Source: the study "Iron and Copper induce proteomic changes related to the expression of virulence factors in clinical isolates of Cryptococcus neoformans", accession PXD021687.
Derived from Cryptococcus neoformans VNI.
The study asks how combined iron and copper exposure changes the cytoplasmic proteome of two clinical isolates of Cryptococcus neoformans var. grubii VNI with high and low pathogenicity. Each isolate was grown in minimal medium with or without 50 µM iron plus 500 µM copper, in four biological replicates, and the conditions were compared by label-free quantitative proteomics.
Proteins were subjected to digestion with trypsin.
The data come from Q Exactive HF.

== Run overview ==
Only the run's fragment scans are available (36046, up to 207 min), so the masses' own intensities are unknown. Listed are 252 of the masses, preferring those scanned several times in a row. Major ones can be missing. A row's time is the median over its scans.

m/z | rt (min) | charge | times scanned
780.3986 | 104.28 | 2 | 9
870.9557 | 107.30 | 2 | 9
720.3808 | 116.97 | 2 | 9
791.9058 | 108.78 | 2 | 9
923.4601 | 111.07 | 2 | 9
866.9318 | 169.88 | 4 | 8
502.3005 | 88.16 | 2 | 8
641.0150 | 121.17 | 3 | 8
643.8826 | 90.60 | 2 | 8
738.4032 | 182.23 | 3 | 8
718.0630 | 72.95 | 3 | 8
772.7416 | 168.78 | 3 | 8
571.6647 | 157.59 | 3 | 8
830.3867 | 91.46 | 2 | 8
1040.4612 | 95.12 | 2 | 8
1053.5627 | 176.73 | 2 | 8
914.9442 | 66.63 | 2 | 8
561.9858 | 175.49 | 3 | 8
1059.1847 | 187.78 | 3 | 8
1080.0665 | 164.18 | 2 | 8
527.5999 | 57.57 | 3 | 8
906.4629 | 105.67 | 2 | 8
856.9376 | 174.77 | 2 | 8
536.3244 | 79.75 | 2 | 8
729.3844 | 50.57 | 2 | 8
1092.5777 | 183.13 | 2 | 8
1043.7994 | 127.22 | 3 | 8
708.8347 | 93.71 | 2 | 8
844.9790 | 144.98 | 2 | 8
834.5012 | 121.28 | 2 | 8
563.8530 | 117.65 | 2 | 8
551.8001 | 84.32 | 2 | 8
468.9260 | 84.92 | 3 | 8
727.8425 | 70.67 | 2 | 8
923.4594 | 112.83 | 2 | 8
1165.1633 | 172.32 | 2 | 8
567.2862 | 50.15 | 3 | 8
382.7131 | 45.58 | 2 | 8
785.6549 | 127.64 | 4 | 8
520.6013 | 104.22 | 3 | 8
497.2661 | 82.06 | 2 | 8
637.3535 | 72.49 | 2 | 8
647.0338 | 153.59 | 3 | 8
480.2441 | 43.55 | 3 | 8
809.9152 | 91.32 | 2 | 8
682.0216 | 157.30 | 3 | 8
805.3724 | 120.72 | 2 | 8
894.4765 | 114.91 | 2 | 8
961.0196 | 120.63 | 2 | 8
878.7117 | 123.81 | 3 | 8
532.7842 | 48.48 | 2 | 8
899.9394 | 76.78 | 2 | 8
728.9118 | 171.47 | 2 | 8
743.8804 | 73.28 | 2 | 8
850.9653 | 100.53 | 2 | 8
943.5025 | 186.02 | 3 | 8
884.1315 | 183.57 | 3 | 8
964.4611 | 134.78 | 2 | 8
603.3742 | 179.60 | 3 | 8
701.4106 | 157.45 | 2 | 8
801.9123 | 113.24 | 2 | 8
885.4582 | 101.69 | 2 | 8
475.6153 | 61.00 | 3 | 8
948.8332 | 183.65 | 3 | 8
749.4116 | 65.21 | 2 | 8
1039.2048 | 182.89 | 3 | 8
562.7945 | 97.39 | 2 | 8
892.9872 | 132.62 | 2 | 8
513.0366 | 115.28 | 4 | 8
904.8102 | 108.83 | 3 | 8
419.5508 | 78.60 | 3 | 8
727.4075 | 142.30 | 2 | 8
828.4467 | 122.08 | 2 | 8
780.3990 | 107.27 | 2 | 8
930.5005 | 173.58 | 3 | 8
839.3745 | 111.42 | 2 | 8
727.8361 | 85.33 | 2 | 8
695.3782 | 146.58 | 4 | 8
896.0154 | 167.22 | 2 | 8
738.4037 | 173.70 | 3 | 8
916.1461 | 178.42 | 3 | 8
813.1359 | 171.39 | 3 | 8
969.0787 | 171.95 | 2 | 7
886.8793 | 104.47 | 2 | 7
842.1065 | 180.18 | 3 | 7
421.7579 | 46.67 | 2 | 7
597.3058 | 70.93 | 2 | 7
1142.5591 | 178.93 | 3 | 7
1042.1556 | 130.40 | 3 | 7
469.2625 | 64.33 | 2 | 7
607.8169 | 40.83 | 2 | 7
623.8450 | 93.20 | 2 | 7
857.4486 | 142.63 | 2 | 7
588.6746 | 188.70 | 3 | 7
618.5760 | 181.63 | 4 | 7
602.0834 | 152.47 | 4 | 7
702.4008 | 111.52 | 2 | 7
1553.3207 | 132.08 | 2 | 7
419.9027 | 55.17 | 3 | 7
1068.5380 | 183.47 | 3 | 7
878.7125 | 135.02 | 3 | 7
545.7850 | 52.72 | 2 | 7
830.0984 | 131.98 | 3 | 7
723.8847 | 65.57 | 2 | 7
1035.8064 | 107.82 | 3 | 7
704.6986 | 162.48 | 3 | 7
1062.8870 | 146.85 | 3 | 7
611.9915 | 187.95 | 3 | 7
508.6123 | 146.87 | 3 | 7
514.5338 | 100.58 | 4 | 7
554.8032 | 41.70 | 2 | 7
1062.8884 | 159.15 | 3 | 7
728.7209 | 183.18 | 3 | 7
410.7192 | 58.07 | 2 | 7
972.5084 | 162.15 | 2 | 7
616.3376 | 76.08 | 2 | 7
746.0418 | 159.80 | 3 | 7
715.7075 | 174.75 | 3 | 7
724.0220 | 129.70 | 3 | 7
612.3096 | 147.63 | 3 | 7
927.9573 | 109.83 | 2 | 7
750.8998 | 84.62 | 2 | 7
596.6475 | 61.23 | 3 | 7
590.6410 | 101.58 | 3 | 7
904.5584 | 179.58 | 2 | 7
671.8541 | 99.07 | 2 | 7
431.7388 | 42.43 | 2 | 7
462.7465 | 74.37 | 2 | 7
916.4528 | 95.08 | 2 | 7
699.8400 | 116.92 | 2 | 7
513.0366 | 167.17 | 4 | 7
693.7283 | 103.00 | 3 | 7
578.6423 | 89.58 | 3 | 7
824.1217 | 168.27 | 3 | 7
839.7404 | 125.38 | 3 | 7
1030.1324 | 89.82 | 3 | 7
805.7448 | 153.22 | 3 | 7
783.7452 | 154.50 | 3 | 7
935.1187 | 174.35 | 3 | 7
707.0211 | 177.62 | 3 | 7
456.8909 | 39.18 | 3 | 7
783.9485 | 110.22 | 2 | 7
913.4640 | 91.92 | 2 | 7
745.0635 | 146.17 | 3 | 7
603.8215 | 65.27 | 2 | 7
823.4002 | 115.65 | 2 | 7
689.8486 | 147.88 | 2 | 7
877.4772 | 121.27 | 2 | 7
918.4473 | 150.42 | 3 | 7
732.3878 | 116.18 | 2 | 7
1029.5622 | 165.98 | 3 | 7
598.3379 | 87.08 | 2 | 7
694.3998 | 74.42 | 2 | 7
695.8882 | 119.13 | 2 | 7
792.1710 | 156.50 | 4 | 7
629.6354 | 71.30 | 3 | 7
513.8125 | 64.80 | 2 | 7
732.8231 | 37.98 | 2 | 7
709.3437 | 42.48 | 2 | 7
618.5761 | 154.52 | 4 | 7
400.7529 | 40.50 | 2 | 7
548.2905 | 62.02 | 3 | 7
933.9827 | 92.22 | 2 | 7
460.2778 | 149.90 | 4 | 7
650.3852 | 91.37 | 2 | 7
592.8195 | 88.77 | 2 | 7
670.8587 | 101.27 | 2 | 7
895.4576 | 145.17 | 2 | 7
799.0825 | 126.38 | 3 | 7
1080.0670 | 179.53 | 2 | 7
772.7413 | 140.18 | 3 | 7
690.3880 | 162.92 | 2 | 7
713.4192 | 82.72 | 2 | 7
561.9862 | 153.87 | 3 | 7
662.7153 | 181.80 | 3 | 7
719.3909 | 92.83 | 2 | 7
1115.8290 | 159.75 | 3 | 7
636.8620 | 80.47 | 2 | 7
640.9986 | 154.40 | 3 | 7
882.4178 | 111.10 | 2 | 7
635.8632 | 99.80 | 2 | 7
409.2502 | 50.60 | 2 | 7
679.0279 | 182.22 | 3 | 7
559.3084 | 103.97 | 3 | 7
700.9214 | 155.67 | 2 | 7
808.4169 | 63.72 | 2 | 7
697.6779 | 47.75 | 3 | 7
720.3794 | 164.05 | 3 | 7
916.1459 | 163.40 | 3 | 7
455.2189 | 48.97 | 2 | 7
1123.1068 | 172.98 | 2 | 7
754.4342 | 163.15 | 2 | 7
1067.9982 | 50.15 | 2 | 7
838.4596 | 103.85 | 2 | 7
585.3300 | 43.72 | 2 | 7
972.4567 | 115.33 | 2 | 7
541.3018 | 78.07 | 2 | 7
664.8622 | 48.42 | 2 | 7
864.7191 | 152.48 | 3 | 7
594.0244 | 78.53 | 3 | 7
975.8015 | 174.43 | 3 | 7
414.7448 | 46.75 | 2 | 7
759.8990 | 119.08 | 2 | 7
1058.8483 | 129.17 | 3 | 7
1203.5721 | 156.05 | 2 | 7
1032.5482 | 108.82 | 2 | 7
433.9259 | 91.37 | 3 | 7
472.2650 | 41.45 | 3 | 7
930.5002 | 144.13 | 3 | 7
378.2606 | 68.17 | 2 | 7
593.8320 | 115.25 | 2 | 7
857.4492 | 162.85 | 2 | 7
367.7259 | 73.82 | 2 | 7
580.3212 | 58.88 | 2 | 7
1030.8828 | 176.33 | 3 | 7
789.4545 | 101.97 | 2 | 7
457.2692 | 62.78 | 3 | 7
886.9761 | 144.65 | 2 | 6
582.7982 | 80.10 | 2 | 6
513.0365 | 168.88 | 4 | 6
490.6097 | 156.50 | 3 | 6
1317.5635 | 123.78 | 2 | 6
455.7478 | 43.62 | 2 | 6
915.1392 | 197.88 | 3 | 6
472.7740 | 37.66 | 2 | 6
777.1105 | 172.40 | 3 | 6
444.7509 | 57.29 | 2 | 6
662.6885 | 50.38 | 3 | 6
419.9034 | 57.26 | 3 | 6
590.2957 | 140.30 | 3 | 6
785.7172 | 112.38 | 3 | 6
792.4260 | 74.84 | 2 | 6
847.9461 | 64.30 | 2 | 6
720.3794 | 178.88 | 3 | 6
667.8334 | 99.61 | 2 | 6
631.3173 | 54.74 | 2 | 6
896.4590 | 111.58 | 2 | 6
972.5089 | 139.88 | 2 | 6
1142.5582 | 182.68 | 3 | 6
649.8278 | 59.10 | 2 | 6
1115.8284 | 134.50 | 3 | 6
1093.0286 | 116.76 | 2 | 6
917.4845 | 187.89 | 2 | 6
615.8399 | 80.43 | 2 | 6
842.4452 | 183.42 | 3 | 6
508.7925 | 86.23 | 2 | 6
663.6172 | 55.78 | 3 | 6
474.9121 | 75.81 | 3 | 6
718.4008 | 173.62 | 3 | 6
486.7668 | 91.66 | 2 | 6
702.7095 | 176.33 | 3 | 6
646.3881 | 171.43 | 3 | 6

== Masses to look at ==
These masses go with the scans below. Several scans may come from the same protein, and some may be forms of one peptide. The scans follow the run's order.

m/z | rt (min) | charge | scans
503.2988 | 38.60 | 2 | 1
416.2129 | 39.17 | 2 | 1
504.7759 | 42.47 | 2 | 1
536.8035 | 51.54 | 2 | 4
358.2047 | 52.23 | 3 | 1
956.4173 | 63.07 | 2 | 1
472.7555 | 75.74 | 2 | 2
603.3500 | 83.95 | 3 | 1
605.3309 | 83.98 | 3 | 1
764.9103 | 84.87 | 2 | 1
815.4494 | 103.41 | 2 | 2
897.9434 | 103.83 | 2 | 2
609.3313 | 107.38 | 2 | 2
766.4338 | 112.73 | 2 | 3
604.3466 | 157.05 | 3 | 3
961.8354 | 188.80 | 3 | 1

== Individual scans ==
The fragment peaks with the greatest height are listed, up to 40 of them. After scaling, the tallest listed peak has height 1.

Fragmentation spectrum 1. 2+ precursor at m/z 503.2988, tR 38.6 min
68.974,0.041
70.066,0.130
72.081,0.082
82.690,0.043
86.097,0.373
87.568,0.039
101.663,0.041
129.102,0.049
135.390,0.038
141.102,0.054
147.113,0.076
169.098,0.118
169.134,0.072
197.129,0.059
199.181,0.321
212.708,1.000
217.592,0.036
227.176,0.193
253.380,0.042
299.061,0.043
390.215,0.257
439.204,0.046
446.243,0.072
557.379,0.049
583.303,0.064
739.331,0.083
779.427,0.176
Fragment ions: immonium P (70.066), immonium V (72.081), immonium L/I (86.097), y1-18 (129.102), PA-28 internal (141.102), y1 (147.113), PA internal (169.098), PV-28 internal (169.134), PV internal (197.129), a2 (199.181), b2 (227.176), y7^2+ (390.215), y4 (446.243), y5 (583.303), y7 (779.427)
Ranked matches:
#1 ILPVHPAMK, near certain
From: Pyridoxal phosphate phosphatase phospho2 (CNAG_04236, J9VRU6)

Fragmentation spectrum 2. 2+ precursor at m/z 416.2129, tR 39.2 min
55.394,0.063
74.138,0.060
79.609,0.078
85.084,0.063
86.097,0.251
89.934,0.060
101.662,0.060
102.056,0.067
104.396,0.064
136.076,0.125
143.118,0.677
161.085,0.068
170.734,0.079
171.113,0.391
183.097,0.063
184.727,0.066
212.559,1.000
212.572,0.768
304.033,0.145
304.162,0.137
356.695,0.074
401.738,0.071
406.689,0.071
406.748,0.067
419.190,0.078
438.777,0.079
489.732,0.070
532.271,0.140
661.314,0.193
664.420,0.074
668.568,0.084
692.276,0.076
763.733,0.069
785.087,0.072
Fragment ions: immonium L/I (86.097), immonium E (102.056), a2 (143.118), b2 (171.113), y2 (304.162), y3 (419.190), y4 (532.271), y5 (661.314)
Ranked matches:
#1 GLELDER, near certain
From: Pyridoxal phosphate phosphatase phospho2 (CNAG_04236, J9VRU6)

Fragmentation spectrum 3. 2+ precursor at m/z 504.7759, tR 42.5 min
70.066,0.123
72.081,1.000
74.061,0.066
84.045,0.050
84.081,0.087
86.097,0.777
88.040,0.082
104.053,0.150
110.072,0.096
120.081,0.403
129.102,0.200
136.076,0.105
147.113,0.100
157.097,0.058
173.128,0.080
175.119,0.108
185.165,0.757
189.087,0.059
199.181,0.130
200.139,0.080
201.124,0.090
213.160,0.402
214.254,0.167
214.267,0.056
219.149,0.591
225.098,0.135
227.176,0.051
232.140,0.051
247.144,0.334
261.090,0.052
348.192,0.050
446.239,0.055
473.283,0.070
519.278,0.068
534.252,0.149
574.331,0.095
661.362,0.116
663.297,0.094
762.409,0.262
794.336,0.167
Fragment ions: immonium V (72.081), immonium T (74.061), immonium Q-17 (84.045), immonium L/I (86.097), immonium F (120.081), y1 (175.119), TS internal (189.087), a2 (219.149), y2 (232.140), b2 (247.144), b3 (348.192), y8-18^2+ (446.239), y4 (473.283), y5 (574.331), y6 (661.362), y7 (762.409)
Ranked matches:
#1 VFTSTLQGR, near certain
From: ATP-dependent DNA helicase II subunit 2 (CNAG_03637, J9VN62)

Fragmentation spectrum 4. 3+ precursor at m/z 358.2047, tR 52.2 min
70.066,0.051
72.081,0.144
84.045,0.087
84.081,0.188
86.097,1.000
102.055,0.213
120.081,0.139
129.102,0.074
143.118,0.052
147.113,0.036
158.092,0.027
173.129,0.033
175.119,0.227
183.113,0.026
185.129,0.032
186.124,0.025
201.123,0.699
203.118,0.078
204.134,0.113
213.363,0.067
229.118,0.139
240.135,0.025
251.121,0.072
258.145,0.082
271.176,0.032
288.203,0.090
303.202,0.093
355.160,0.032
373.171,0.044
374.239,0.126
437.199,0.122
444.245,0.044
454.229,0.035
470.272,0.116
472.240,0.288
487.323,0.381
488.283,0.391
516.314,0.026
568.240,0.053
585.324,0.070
Fragment ions: immonium V (72.081), immonium E-18 (84.045), immonium K-17 (84.081), immonium L/I (86.097), immonium E (102.055), y1-17 (158.092), y1 (175.119), AL internal (185.129), b2-18 (240.135), b2 (258.145), y2-17 (271.176), y2 (288.203), b3-18 (355.160), b3 (373.171), a4 (444.245), b4-18 (454.229), y4-18 (470.272), b4 (472.240), y4 (488.283), b5 (585.324)
Ranked matches:
#1 KEDVLEALR, near certain
From: Pyridoxal phosphate phosphatase phospho2 (CNAG_04236, J9VRU6)

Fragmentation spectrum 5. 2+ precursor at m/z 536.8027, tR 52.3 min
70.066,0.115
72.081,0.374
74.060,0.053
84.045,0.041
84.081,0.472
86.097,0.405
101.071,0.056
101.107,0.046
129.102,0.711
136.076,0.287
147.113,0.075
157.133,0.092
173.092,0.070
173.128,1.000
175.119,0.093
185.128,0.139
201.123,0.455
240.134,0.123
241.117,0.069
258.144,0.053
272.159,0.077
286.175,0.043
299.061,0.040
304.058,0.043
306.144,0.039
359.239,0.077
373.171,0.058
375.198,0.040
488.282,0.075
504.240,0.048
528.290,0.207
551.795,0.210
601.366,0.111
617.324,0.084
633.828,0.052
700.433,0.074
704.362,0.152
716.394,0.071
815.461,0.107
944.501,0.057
The same neutral mass as scan 4, at another charge and at about the same time. Recurring here: that scan's b2, b3, y1 and y4.
Fragment ions: immonium V (72.081), immonium E-18 (84.045), immonium K-17 (84.081), immonium L/I (86.097), a1 (101.107), y1 (175.119), b2-18 (240.134), b2-17 (241.117), b2 (258.144), y3 (359.239), b3 (373.171), y4 (488.282), parent-17^2+ (528.290), y5 (601.366), y6 (700.433), y7 (815.461), y8 (944.501)
Ranked matches:
#1 KEDVLEALR, near certain
From: Pyridoxal phosphate phosphatase phospho2 (CNAG_04236, J9VRU6)

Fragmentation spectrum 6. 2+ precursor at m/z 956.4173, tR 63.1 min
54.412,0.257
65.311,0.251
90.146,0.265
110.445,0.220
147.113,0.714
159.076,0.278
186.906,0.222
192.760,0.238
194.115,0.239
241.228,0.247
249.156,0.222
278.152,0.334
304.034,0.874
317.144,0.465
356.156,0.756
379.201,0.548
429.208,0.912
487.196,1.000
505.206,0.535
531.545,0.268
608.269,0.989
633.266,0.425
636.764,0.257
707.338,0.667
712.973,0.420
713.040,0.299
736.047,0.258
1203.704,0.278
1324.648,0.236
Fragment ions: y1 (147.113), b2 (159.076), y2 (278.152), b4 (317.144), b5-18 (356.156), y3 (379.201), b6-18 (487.196), b6 (505.206), y5 (608.269), b7 (633.266), y6 (707.338)
Ranked matches:
#1 SAGTGMQC(cam)TPDVVNDTMK, near certain
From: Pyridoxal phosphate phosphatase phospho2 (CNAG_04236, J9VRU6)

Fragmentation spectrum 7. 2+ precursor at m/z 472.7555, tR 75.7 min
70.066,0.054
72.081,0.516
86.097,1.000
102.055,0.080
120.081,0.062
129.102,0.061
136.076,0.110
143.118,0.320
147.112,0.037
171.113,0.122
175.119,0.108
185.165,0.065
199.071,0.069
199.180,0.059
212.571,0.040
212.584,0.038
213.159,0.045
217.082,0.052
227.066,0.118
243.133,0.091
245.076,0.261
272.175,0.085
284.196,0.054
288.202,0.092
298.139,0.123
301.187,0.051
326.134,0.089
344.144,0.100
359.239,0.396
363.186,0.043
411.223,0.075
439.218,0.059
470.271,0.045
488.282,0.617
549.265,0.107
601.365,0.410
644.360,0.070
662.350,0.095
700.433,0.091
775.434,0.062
Relative to scan 5, this peptide measures about 128.09 Da lighter. The peaks in common include scan 5's y1, y3, y4, y5 and y6. Shifted by that mass: that scan's b3 to 245.076 (b2 here).
Fragment ions: immonium V (72.081), immonium L/I (86.097), a1 (102.055), y1 (175.119), VL-28 internal (185.165), VL internal (213.159), a2 (217.082), b2-18 (227.066), LE internal (243.133), b2 (245.076), y2 (288.202), y5^2+ (301.187), b3-18 (326.134), b3 (344.144), y3 (359.239), b4-18 (439.218), y4-18 (470.271), y4 (488.282), y5 (601.365), y6 (700.433)
Ranked matches:
#1 EDVLEALR, near certain
From: Pyridoxal phosphate phosphatase phospho2 (CNAG_04236, J9VRU6)

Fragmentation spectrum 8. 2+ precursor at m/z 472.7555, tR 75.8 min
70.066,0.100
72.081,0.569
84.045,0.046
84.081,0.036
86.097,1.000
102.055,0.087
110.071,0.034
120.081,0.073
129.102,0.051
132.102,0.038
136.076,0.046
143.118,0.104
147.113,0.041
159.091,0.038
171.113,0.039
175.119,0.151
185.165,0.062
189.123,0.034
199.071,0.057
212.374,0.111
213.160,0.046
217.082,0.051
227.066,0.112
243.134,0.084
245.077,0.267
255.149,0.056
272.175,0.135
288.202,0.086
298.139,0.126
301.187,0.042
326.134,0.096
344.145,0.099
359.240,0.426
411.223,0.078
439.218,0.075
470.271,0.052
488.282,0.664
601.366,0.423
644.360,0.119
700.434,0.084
Same precursor as scan 7 and at about the same time. The peaks in common include scan 7's b3, y1, y2, y3, y4, y5, y5^2+ and y6.
Fragment ions: immonium V (72.081), immonium E-18 (84.045), immonium L/I (86.097), a1 (102.055), y1 (175.119), VL-28 internal (185.165), VL internal (213.160), a2 (217.082), b2-18 (227.066), LE internal (243.134), b2 (245.077), y2 (288.202), y5^2+ (301.187), b3-18 (326.134), b3 (344.145), y3 (359.240), b4-18 (439.218), y4-18 (470.271), y4 (488.282), y5 (601.366), y6 (700.434)
Ranked matches:
#1 EDVLEALR, near certain
From: Pyridoxal phosphate phosphatase phospho2 (CNAG_04236, J9VRU6)

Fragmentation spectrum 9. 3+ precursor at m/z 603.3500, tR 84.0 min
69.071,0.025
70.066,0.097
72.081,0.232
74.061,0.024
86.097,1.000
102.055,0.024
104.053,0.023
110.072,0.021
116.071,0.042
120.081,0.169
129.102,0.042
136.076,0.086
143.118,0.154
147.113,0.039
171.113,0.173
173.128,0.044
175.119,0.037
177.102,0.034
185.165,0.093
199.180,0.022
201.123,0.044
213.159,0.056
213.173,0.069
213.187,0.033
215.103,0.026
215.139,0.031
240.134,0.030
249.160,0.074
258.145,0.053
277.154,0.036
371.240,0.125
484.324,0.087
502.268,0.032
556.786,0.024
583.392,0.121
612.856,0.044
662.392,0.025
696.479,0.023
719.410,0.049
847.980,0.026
Fragment ions: immonium P (70.066), immonium V (72.081), immonium L/I (86.097), immonium E (102.055), a2 (143.118), b2 (171.113), SL-28 internal (173.128), y1 (175.119), IV-28 internal (185.165), SL internal (201.123), IV internal (213.159), b3-18 (240.134), b3 (258.145), y3 (371.240), y4 (484.324), b11^2+ (556.786), y5 (583.392), y11^2+ (612.856), y12^2+ (662.392), y6 (696.479), b14^2+ (719.410), y16^2+ (847.980)
Ranked matches:
#1 IGSLNVGRDEAIVIPVR, near certain
From: ATP-dependent DNA helicase II subunit 2 (CNAG_03637, J9VN62)

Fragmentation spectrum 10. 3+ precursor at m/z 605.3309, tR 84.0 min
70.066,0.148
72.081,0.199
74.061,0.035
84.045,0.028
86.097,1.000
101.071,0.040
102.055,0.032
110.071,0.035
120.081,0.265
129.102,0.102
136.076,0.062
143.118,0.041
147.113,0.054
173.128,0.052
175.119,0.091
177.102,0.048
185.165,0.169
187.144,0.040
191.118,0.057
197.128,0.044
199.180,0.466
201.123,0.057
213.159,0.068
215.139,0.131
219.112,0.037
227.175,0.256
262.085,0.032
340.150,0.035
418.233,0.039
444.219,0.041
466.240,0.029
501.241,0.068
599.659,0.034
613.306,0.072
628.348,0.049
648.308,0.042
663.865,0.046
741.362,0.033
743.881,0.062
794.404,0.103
Fragment ions: immonium P (70.066), immonium T (74.061), immonium L/I (86.097), immonium F (120.081), y1 (175.119), LT-28 internal (187.144), LT-18 internal (197.128), a2 (199.180), LT internal (215.139), b2 (227.175), TC(cam) internal (262.085), y4 (444.219), y5 (501.241), parent-17^3+ (599.659), y12^2+ (628.348), y6 (648.308), y13^2+ (663.865), y14^2+ (743.881), y15^2+ (794.404)
Ranked matches:
#1 LLTC(cam)AIRPAGIFGPGDR, near certain
From: Sterol-4alpha-carboxylate 3-dehydrogenase (Decarboxylating) (CNAG_04605, J9W0N0)

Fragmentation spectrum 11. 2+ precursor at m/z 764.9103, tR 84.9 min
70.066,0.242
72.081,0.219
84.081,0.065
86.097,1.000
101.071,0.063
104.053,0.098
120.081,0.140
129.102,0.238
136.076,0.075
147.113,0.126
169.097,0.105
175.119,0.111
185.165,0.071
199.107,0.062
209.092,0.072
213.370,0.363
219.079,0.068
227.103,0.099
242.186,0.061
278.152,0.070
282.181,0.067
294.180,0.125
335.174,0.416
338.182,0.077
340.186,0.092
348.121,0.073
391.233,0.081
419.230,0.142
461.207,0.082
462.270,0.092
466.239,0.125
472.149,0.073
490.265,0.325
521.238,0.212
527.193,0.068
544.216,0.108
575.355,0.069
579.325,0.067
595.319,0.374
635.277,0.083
Fragment ions: immonium P (70.066), immonium L/I (86.097), immonium Y (136.076), PA internal (169.097), y1 (175.119), a2 (199.107), b2-18 (209.092), b2 (227.103), LPA internal (282.181), y2 (338.182), b3 (340.186), b4-18 (419.230), y4 (466.239), b5-18 (490.265), y5 (579.325), y11^2+ (595.319)
Ranked matches:
#1 EPLPAINNTLGAYR, very likely
From: Sterol-4alpha-carboxylate 3-dehydrogenase (Decarboxylating) (CNAG_04605, J9W0N0)

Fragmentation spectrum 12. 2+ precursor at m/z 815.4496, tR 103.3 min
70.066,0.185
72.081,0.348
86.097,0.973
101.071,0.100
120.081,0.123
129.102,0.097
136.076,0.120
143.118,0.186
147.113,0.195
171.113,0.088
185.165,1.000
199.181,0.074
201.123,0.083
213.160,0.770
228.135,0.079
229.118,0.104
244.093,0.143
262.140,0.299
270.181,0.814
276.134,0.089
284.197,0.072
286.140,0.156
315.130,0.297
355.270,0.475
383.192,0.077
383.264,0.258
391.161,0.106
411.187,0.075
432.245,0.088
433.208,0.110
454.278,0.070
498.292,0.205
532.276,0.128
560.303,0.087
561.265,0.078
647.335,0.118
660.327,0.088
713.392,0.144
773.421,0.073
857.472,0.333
Fragment ions: immonium P (70.066), immonium V (72.081), immonium L/I (86.097), immonium Q (101.071), immonium F (120.081), y1-18 (129.102), IG-28 internal (143.118), y1 (147.113), IG internal (171.113), a2 (185.165), IS internal (201.123), b2 (213.160), ID internal (229.118), y2 (262.140), b3 (270.181), FQ internal (276.134), IGI internal (284.197), GID internal (286.140), a4 (355.270), b4 (383.264), DFQ internal (391.161), y4 (432.245), GIDF internal (433.208), b5 (498.292), y5 (560.303), y6 (647.335), b7 (773.421), y8 (857.472)
Ranked matches:
#1 VIGIDFQPISQAVDK, near certain
From: ATP-dependent DNA helicase II subunit 2 (CNAG_03637, J9VN62)

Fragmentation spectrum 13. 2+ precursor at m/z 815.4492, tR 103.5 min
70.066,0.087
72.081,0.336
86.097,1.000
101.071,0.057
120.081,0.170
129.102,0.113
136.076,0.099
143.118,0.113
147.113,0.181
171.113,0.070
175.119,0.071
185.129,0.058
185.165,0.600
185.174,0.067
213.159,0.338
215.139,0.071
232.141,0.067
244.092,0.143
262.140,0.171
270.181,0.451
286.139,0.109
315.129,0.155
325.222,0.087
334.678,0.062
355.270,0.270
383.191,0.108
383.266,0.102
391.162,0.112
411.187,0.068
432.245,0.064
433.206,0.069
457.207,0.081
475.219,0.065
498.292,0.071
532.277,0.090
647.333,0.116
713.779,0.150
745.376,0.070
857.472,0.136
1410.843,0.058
The same precursor as scan 12 and at about the same time. Shared peaks include that scan's b3, b4, b5, y1, y2, y4, y6 and y8.
Fragment ions: immonium P (70.066), immonium V (72.081), immonium L/I (86.097), immonium Q (101.071), immonium F (120.081), y1-18 (129.102), IG-28 internal (143.118), y1 (147.113), IG internal (171.113), a2 (185.165), b2 (213.159), y2 (262.140), b3 (270.181), GID internal (286.139), a4 (355.270), b4 (383.266), DFQ internal (391.162), y4 (432.245), GIDF internal (433.206), b5 (498.292), y6 (647.333), y8 (857.472)
Ranked matches:
#1 VIGIDFQPISQAVDK, near certain
From: ATP-dependent DNA helicase II subunit 2 (CNAG_03637, J9VN62)

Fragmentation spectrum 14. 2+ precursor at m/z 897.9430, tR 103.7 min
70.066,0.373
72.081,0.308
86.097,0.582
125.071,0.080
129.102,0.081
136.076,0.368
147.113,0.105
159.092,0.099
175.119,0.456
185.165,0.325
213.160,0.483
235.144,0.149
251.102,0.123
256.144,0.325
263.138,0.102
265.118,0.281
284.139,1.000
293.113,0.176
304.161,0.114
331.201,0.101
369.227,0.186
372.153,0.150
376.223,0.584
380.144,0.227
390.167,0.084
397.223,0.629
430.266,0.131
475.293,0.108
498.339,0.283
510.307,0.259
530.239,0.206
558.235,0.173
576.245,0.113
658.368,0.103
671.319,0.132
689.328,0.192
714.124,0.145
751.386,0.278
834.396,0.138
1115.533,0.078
Fragment ions: immonium P (70.066), immonium V (72.081), immonium L/I (86.097), immonium Y (136.076), y1 (175.119), a2 (185.165), b2 (213.160), VY-28 internal (235.144), VY internal (263.138), b3 (376.223), b4 (475.293), y4 (498.339), y5 (658.368)
Ranked matches:
#1 IVYVGDGGNDFC(cam)PLLR, very likely
From: Pyridoxal phosphate phosphatase phospho2 (CNAG_04236, J9VRU6)
Probable co-eluting peptide: EYPWIISASDDQTIR, charge 2, m/z 897.44; its peaks: b2 (293.113), b3 (390.167), b4 (576.245), b5 (689.328), y7 (834.396)

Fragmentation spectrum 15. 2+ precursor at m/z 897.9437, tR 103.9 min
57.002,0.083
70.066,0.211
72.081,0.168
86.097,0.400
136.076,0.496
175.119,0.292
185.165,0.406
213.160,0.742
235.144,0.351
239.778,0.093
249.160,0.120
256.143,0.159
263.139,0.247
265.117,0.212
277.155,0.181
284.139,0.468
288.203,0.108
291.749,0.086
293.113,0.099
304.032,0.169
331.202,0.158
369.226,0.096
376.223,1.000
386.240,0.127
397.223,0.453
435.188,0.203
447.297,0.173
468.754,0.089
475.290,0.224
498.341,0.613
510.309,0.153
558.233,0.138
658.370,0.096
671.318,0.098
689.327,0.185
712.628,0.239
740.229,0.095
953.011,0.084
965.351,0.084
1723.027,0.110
Same precursor as scan 14 and at about the same time. The peaks in common include that scan's b2, b3, b4, y1, y4 and y5.
Fragment ions: immonium P (70.066), immonium V (72.081), immonium L/I (86.097), immonium Y (136.076), y1 (175.119), a2 (185.165), b2 (213.160), VY-28 internal (235.144), VY internal (263.139), y2 (288.203), b3 (376.223), YVGD internal (435.188), a4 (447.297), b4 (475.290), y4 (498.341), y5 (658.370)
Ranked matches:
#1 IVYVGDGGNDFC(cam)PLLR, very likely
From: Pyridoxal phosphate phosphatase phospho2 (CNAG_04236, J9VRU6)

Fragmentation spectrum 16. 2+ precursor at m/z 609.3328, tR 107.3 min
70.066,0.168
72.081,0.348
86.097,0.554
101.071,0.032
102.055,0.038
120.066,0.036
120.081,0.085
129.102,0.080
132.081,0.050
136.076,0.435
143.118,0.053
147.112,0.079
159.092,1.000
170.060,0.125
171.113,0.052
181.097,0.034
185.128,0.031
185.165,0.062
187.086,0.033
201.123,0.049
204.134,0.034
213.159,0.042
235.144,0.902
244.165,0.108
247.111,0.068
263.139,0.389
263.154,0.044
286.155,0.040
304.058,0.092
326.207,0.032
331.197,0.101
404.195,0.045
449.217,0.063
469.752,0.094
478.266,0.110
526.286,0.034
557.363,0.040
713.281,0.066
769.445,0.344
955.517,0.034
Fragment ions: immonium P (70.066), immonium V (72.081), immonium L/I (86.097), y1-18 (129.102), immonium Y (136.076), y1 (147.112), immonium W (159.092), LS internal (201.123), a2 (235.144), y2 (244.165), b2 (263.139), VW internal (286.155), y3 (331.197), b3 (449.217), y8-17^2+ (469.752), y8^2+ (478.266), PDLLS internal (526.286), y5 (557.363), y7 (769.445), y8 (955.517)
Ranked matches:
#1 YVWPDLLSPK, near certain
From: ATP-dependent DNA helicase II subunit 2 (CNAG_03637, J9VN62)

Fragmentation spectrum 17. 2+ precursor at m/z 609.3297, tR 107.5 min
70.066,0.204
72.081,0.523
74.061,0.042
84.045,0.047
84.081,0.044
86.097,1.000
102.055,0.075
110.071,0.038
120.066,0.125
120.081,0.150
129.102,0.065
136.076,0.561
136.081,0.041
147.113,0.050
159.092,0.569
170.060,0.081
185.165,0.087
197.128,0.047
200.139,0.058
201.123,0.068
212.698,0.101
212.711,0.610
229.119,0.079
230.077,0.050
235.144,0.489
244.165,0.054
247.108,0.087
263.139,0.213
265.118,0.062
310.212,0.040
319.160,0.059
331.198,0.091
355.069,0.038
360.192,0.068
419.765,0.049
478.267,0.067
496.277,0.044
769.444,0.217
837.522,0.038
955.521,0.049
Same precursor as scan 16 and at about the same time. Recurring here: that scan's b2, y1, y2, y3, y7, y8 and y8^2+.
Fragment ions: immonium P (70.066), immonium V (72.081), immonium K-17 (84.081), immonium L/I (86.097), y1-18 (129.102), immonium Y (136.076), y1 (147.113), immonium W (159.092), LS internal (201.123), DL internal (229.119), a2 (235.144), y2 (244.165), b2 (263.139), y3 (331.198), y8^2+ (478.267), y7 (769.444), y8 (955.521)
Ranked matches:
#1 YVWPDLLSPK, near certain
From: ATP-dependent DNA helicase II subunit 2 (CNAG_03637, J9VN62)

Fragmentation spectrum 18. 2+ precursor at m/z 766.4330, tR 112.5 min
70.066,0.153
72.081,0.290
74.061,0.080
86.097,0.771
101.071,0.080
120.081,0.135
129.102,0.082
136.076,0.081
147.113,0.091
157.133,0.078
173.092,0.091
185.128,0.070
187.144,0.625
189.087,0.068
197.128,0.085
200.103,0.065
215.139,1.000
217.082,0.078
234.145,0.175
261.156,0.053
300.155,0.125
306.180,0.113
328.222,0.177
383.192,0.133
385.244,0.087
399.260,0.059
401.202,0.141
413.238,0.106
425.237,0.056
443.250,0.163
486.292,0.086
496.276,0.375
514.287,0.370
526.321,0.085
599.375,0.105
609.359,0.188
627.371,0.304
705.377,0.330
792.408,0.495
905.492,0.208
Fragment ions: immonium P (70.066), immonium V (72.081), a1 (74.061), immonium L/I (86.097), y1-18 (129.102), y1 (147.113), AI-28 internal (157.133), AI internal (185.128), a2 (187.144), ST internal (189.087), b2-18 (197.128), b2 (215.139), y2 (234.145), LDA internal (300.155), b3 (328.222), AILS internal (385.244), LLDA internal (413.238), b4-18 (425.237), b4 (443.250), a5 (486.292), b5-18 (496.276), b5 (514.287), a6 (599.375), b6-18 (609.359), b6 (627.371), y7 (705.377), y8 (792.408), y9 (905.492)
Ranked matches:
#1 TLLDAILSPSSTVSK, near certain
From: Sterol-4alpha-carboxylate 3-dehydrogenase (Decarboxylating) (CNAG_04605, J9W0N0)

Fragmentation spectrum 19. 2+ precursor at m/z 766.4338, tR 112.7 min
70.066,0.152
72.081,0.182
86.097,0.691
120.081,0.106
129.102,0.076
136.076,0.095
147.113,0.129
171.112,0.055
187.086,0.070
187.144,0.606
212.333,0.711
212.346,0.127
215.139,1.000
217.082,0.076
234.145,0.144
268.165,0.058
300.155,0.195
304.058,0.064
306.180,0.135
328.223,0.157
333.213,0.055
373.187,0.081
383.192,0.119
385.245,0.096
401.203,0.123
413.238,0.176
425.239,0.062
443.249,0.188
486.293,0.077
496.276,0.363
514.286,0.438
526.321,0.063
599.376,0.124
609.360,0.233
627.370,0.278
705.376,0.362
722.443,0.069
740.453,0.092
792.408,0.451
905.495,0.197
The same precursor as scan 18 and at about the same time. Recurring here: that scan's b4, b5, b6, y1, y2, y7, y8 and y9.
Fragment ions: immonium P (70.066), immonium V (72.081), immonium L/I (86.097), y1-18 (129.102), y1 (147.113), a2 (187.144), b2 (215.139), y2 (234.145), LDA internal (300.155), b3 (328.223), y3 (333.213), AILS internal (385.245), LLDA internal (413.238), b4-18 (425.239), b4 (443.249), a5 (486.293), b5-18 (496.276), b5 (514.286), a6 (599.376), b6-18 (609.360), b6 (627.370), y7 (705.376), b7-18 (722.443), b7 (740.453), y8 (792.408), y9 (905.495)
Ranked matches:
#1 TLLDAILSPSSTVSK, near certain
From: Sterol-4alpha-carboxylate 3-dehydrogenase (Decarboxylating) (CNAG_04605, J9W0N0)

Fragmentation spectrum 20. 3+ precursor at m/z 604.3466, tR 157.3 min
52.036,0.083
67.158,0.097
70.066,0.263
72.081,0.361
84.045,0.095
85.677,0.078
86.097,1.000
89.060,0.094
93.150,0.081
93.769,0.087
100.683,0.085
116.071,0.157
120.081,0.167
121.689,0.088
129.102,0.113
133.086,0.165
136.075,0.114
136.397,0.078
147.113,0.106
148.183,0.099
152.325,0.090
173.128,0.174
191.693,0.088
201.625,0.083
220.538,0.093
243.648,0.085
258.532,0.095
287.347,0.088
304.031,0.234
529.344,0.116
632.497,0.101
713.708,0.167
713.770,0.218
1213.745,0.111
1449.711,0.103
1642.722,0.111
Fragment ions: no assignments
Ranked matches: unknown

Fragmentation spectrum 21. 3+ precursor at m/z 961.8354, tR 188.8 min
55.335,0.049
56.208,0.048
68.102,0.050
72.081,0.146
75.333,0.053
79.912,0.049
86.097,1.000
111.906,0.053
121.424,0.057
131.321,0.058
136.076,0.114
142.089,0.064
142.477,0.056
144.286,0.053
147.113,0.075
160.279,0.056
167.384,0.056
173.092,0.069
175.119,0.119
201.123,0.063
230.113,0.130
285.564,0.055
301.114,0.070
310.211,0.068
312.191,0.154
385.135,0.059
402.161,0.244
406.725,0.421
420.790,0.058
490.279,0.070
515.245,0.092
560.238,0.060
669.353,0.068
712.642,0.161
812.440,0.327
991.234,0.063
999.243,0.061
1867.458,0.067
Fragment ions: immonium L/I (86.097), TA internal (173.092), y1 (175.119), SI internal (201.123), TQ internal (230.113), QGD internal (301.114), TQGD internal (402.161), y7^2+ (406.725), y4 (490.279), b8-18 (669.353), y7 (812.440)
Ranked matches:
#1 GSSIGTALTDALDELITQGDIPPQLAMR, toss-up
From: Transcription initiation factor IIA subunit 2 (CNAG_03557, J9VTN5), if the peptide is right

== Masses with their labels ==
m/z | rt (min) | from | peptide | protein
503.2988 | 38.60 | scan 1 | ILPVHPAMK | Pyridoxal phosphate phosphatase phospho2 (J9VRU6)
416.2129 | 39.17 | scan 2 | GLELDER | Pyridoxal phosphate phosphatase phospho2 (J9VRU6)
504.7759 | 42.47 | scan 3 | VFTSTLQGR | ATP-dependent DNA helicase II subunit 2 (J9VN62)
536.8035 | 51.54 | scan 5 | KEDVLEALR | Pyridoxal phosphate phosphatase phospho2 (J9VRU6)
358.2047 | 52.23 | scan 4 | KEDVLEALR | Pyridoxal phosphate phosphatase phospho2 (J9VRU6)
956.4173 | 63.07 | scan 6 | SAGTGMQC(cam)TPDVVNDTMK | Pyridoxal phosphate phosphatase phospho2 (J9VRU6)
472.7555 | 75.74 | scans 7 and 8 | EDVLEALR | Pyridoxal phosphate phosphatase phospho2 (J9VRU6)
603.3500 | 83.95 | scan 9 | IGSLNVGRDEAIVIPVR | ATP-dependent DNA helicase II subunit 2 (J9VN62)
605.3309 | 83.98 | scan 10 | LLTC(cam)AIRPAGIFGPGDR | Sterol-4alpha-carboxylate 3-dehydrogenase (Decarboxylating) (J9W0N0)
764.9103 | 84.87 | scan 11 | EPLPAINNTLGAYR | Sterol-4alpha-carboxylate 3-dehydrogenase (Decarboxylating) (J9W0N0)
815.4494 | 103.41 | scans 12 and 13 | VIGIDFQPISQAVDK | ATP-dependent DNA helicase II subunit 2 (J9VN62)
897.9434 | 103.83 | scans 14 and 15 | IVYVGDGGNDFC(cam)PLLR | Pyridoxal phosphate phosphatase phospho2 (J9VRU6)
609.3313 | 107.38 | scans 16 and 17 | YVWPDLLSPK | ATP-dependent DNA helicase II subunit 2 (J9VN62)
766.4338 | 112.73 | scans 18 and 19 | TLLDAILSPSSTVSK | Sterol-4alpha-carboxylate 3-dehydrogenase (Decarboxylating) (J9W0N0)
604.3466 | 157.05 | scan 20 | unassigned | -
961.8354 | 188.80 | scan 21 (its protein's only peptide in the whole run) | GSSIGTALTDALDELITQGDIPPQLAMR (uncertain) | Transcription initiation factor IIA subunit 2 (J9VTN5), if the peptide is right (rests on one peptide)

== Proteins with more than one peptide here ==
- Scans 1, 2, 4, 5, 6, 7, 8, 14 and 15: 6 peptides of Pyridoxal phosphate phosphatase phospho2 (CNAG_04236, J9VRU6). These scans cover residues 40-57, 66-83, 185-200 and 212-218 of its 248 residues.
- Scans 3, 9, 12, 13, 16 and 17: 4 peptides of ATP-dependent DNA helicase II subunit 2 (CNAG_03637, J9VN62). These scans cover residues 174-188, 203-211, 253-269 and 439-448 of its 841 residues.
- Scans 10, 11, 18 and 19: 3 peptides of Sterol-4alpha-carboxylate 3-dehydrogenase (Decarboxylating) (CNAG_04605, J9W0N0). These scans cover residues 100-114, 175-191 and 247-260 of its 444 residues.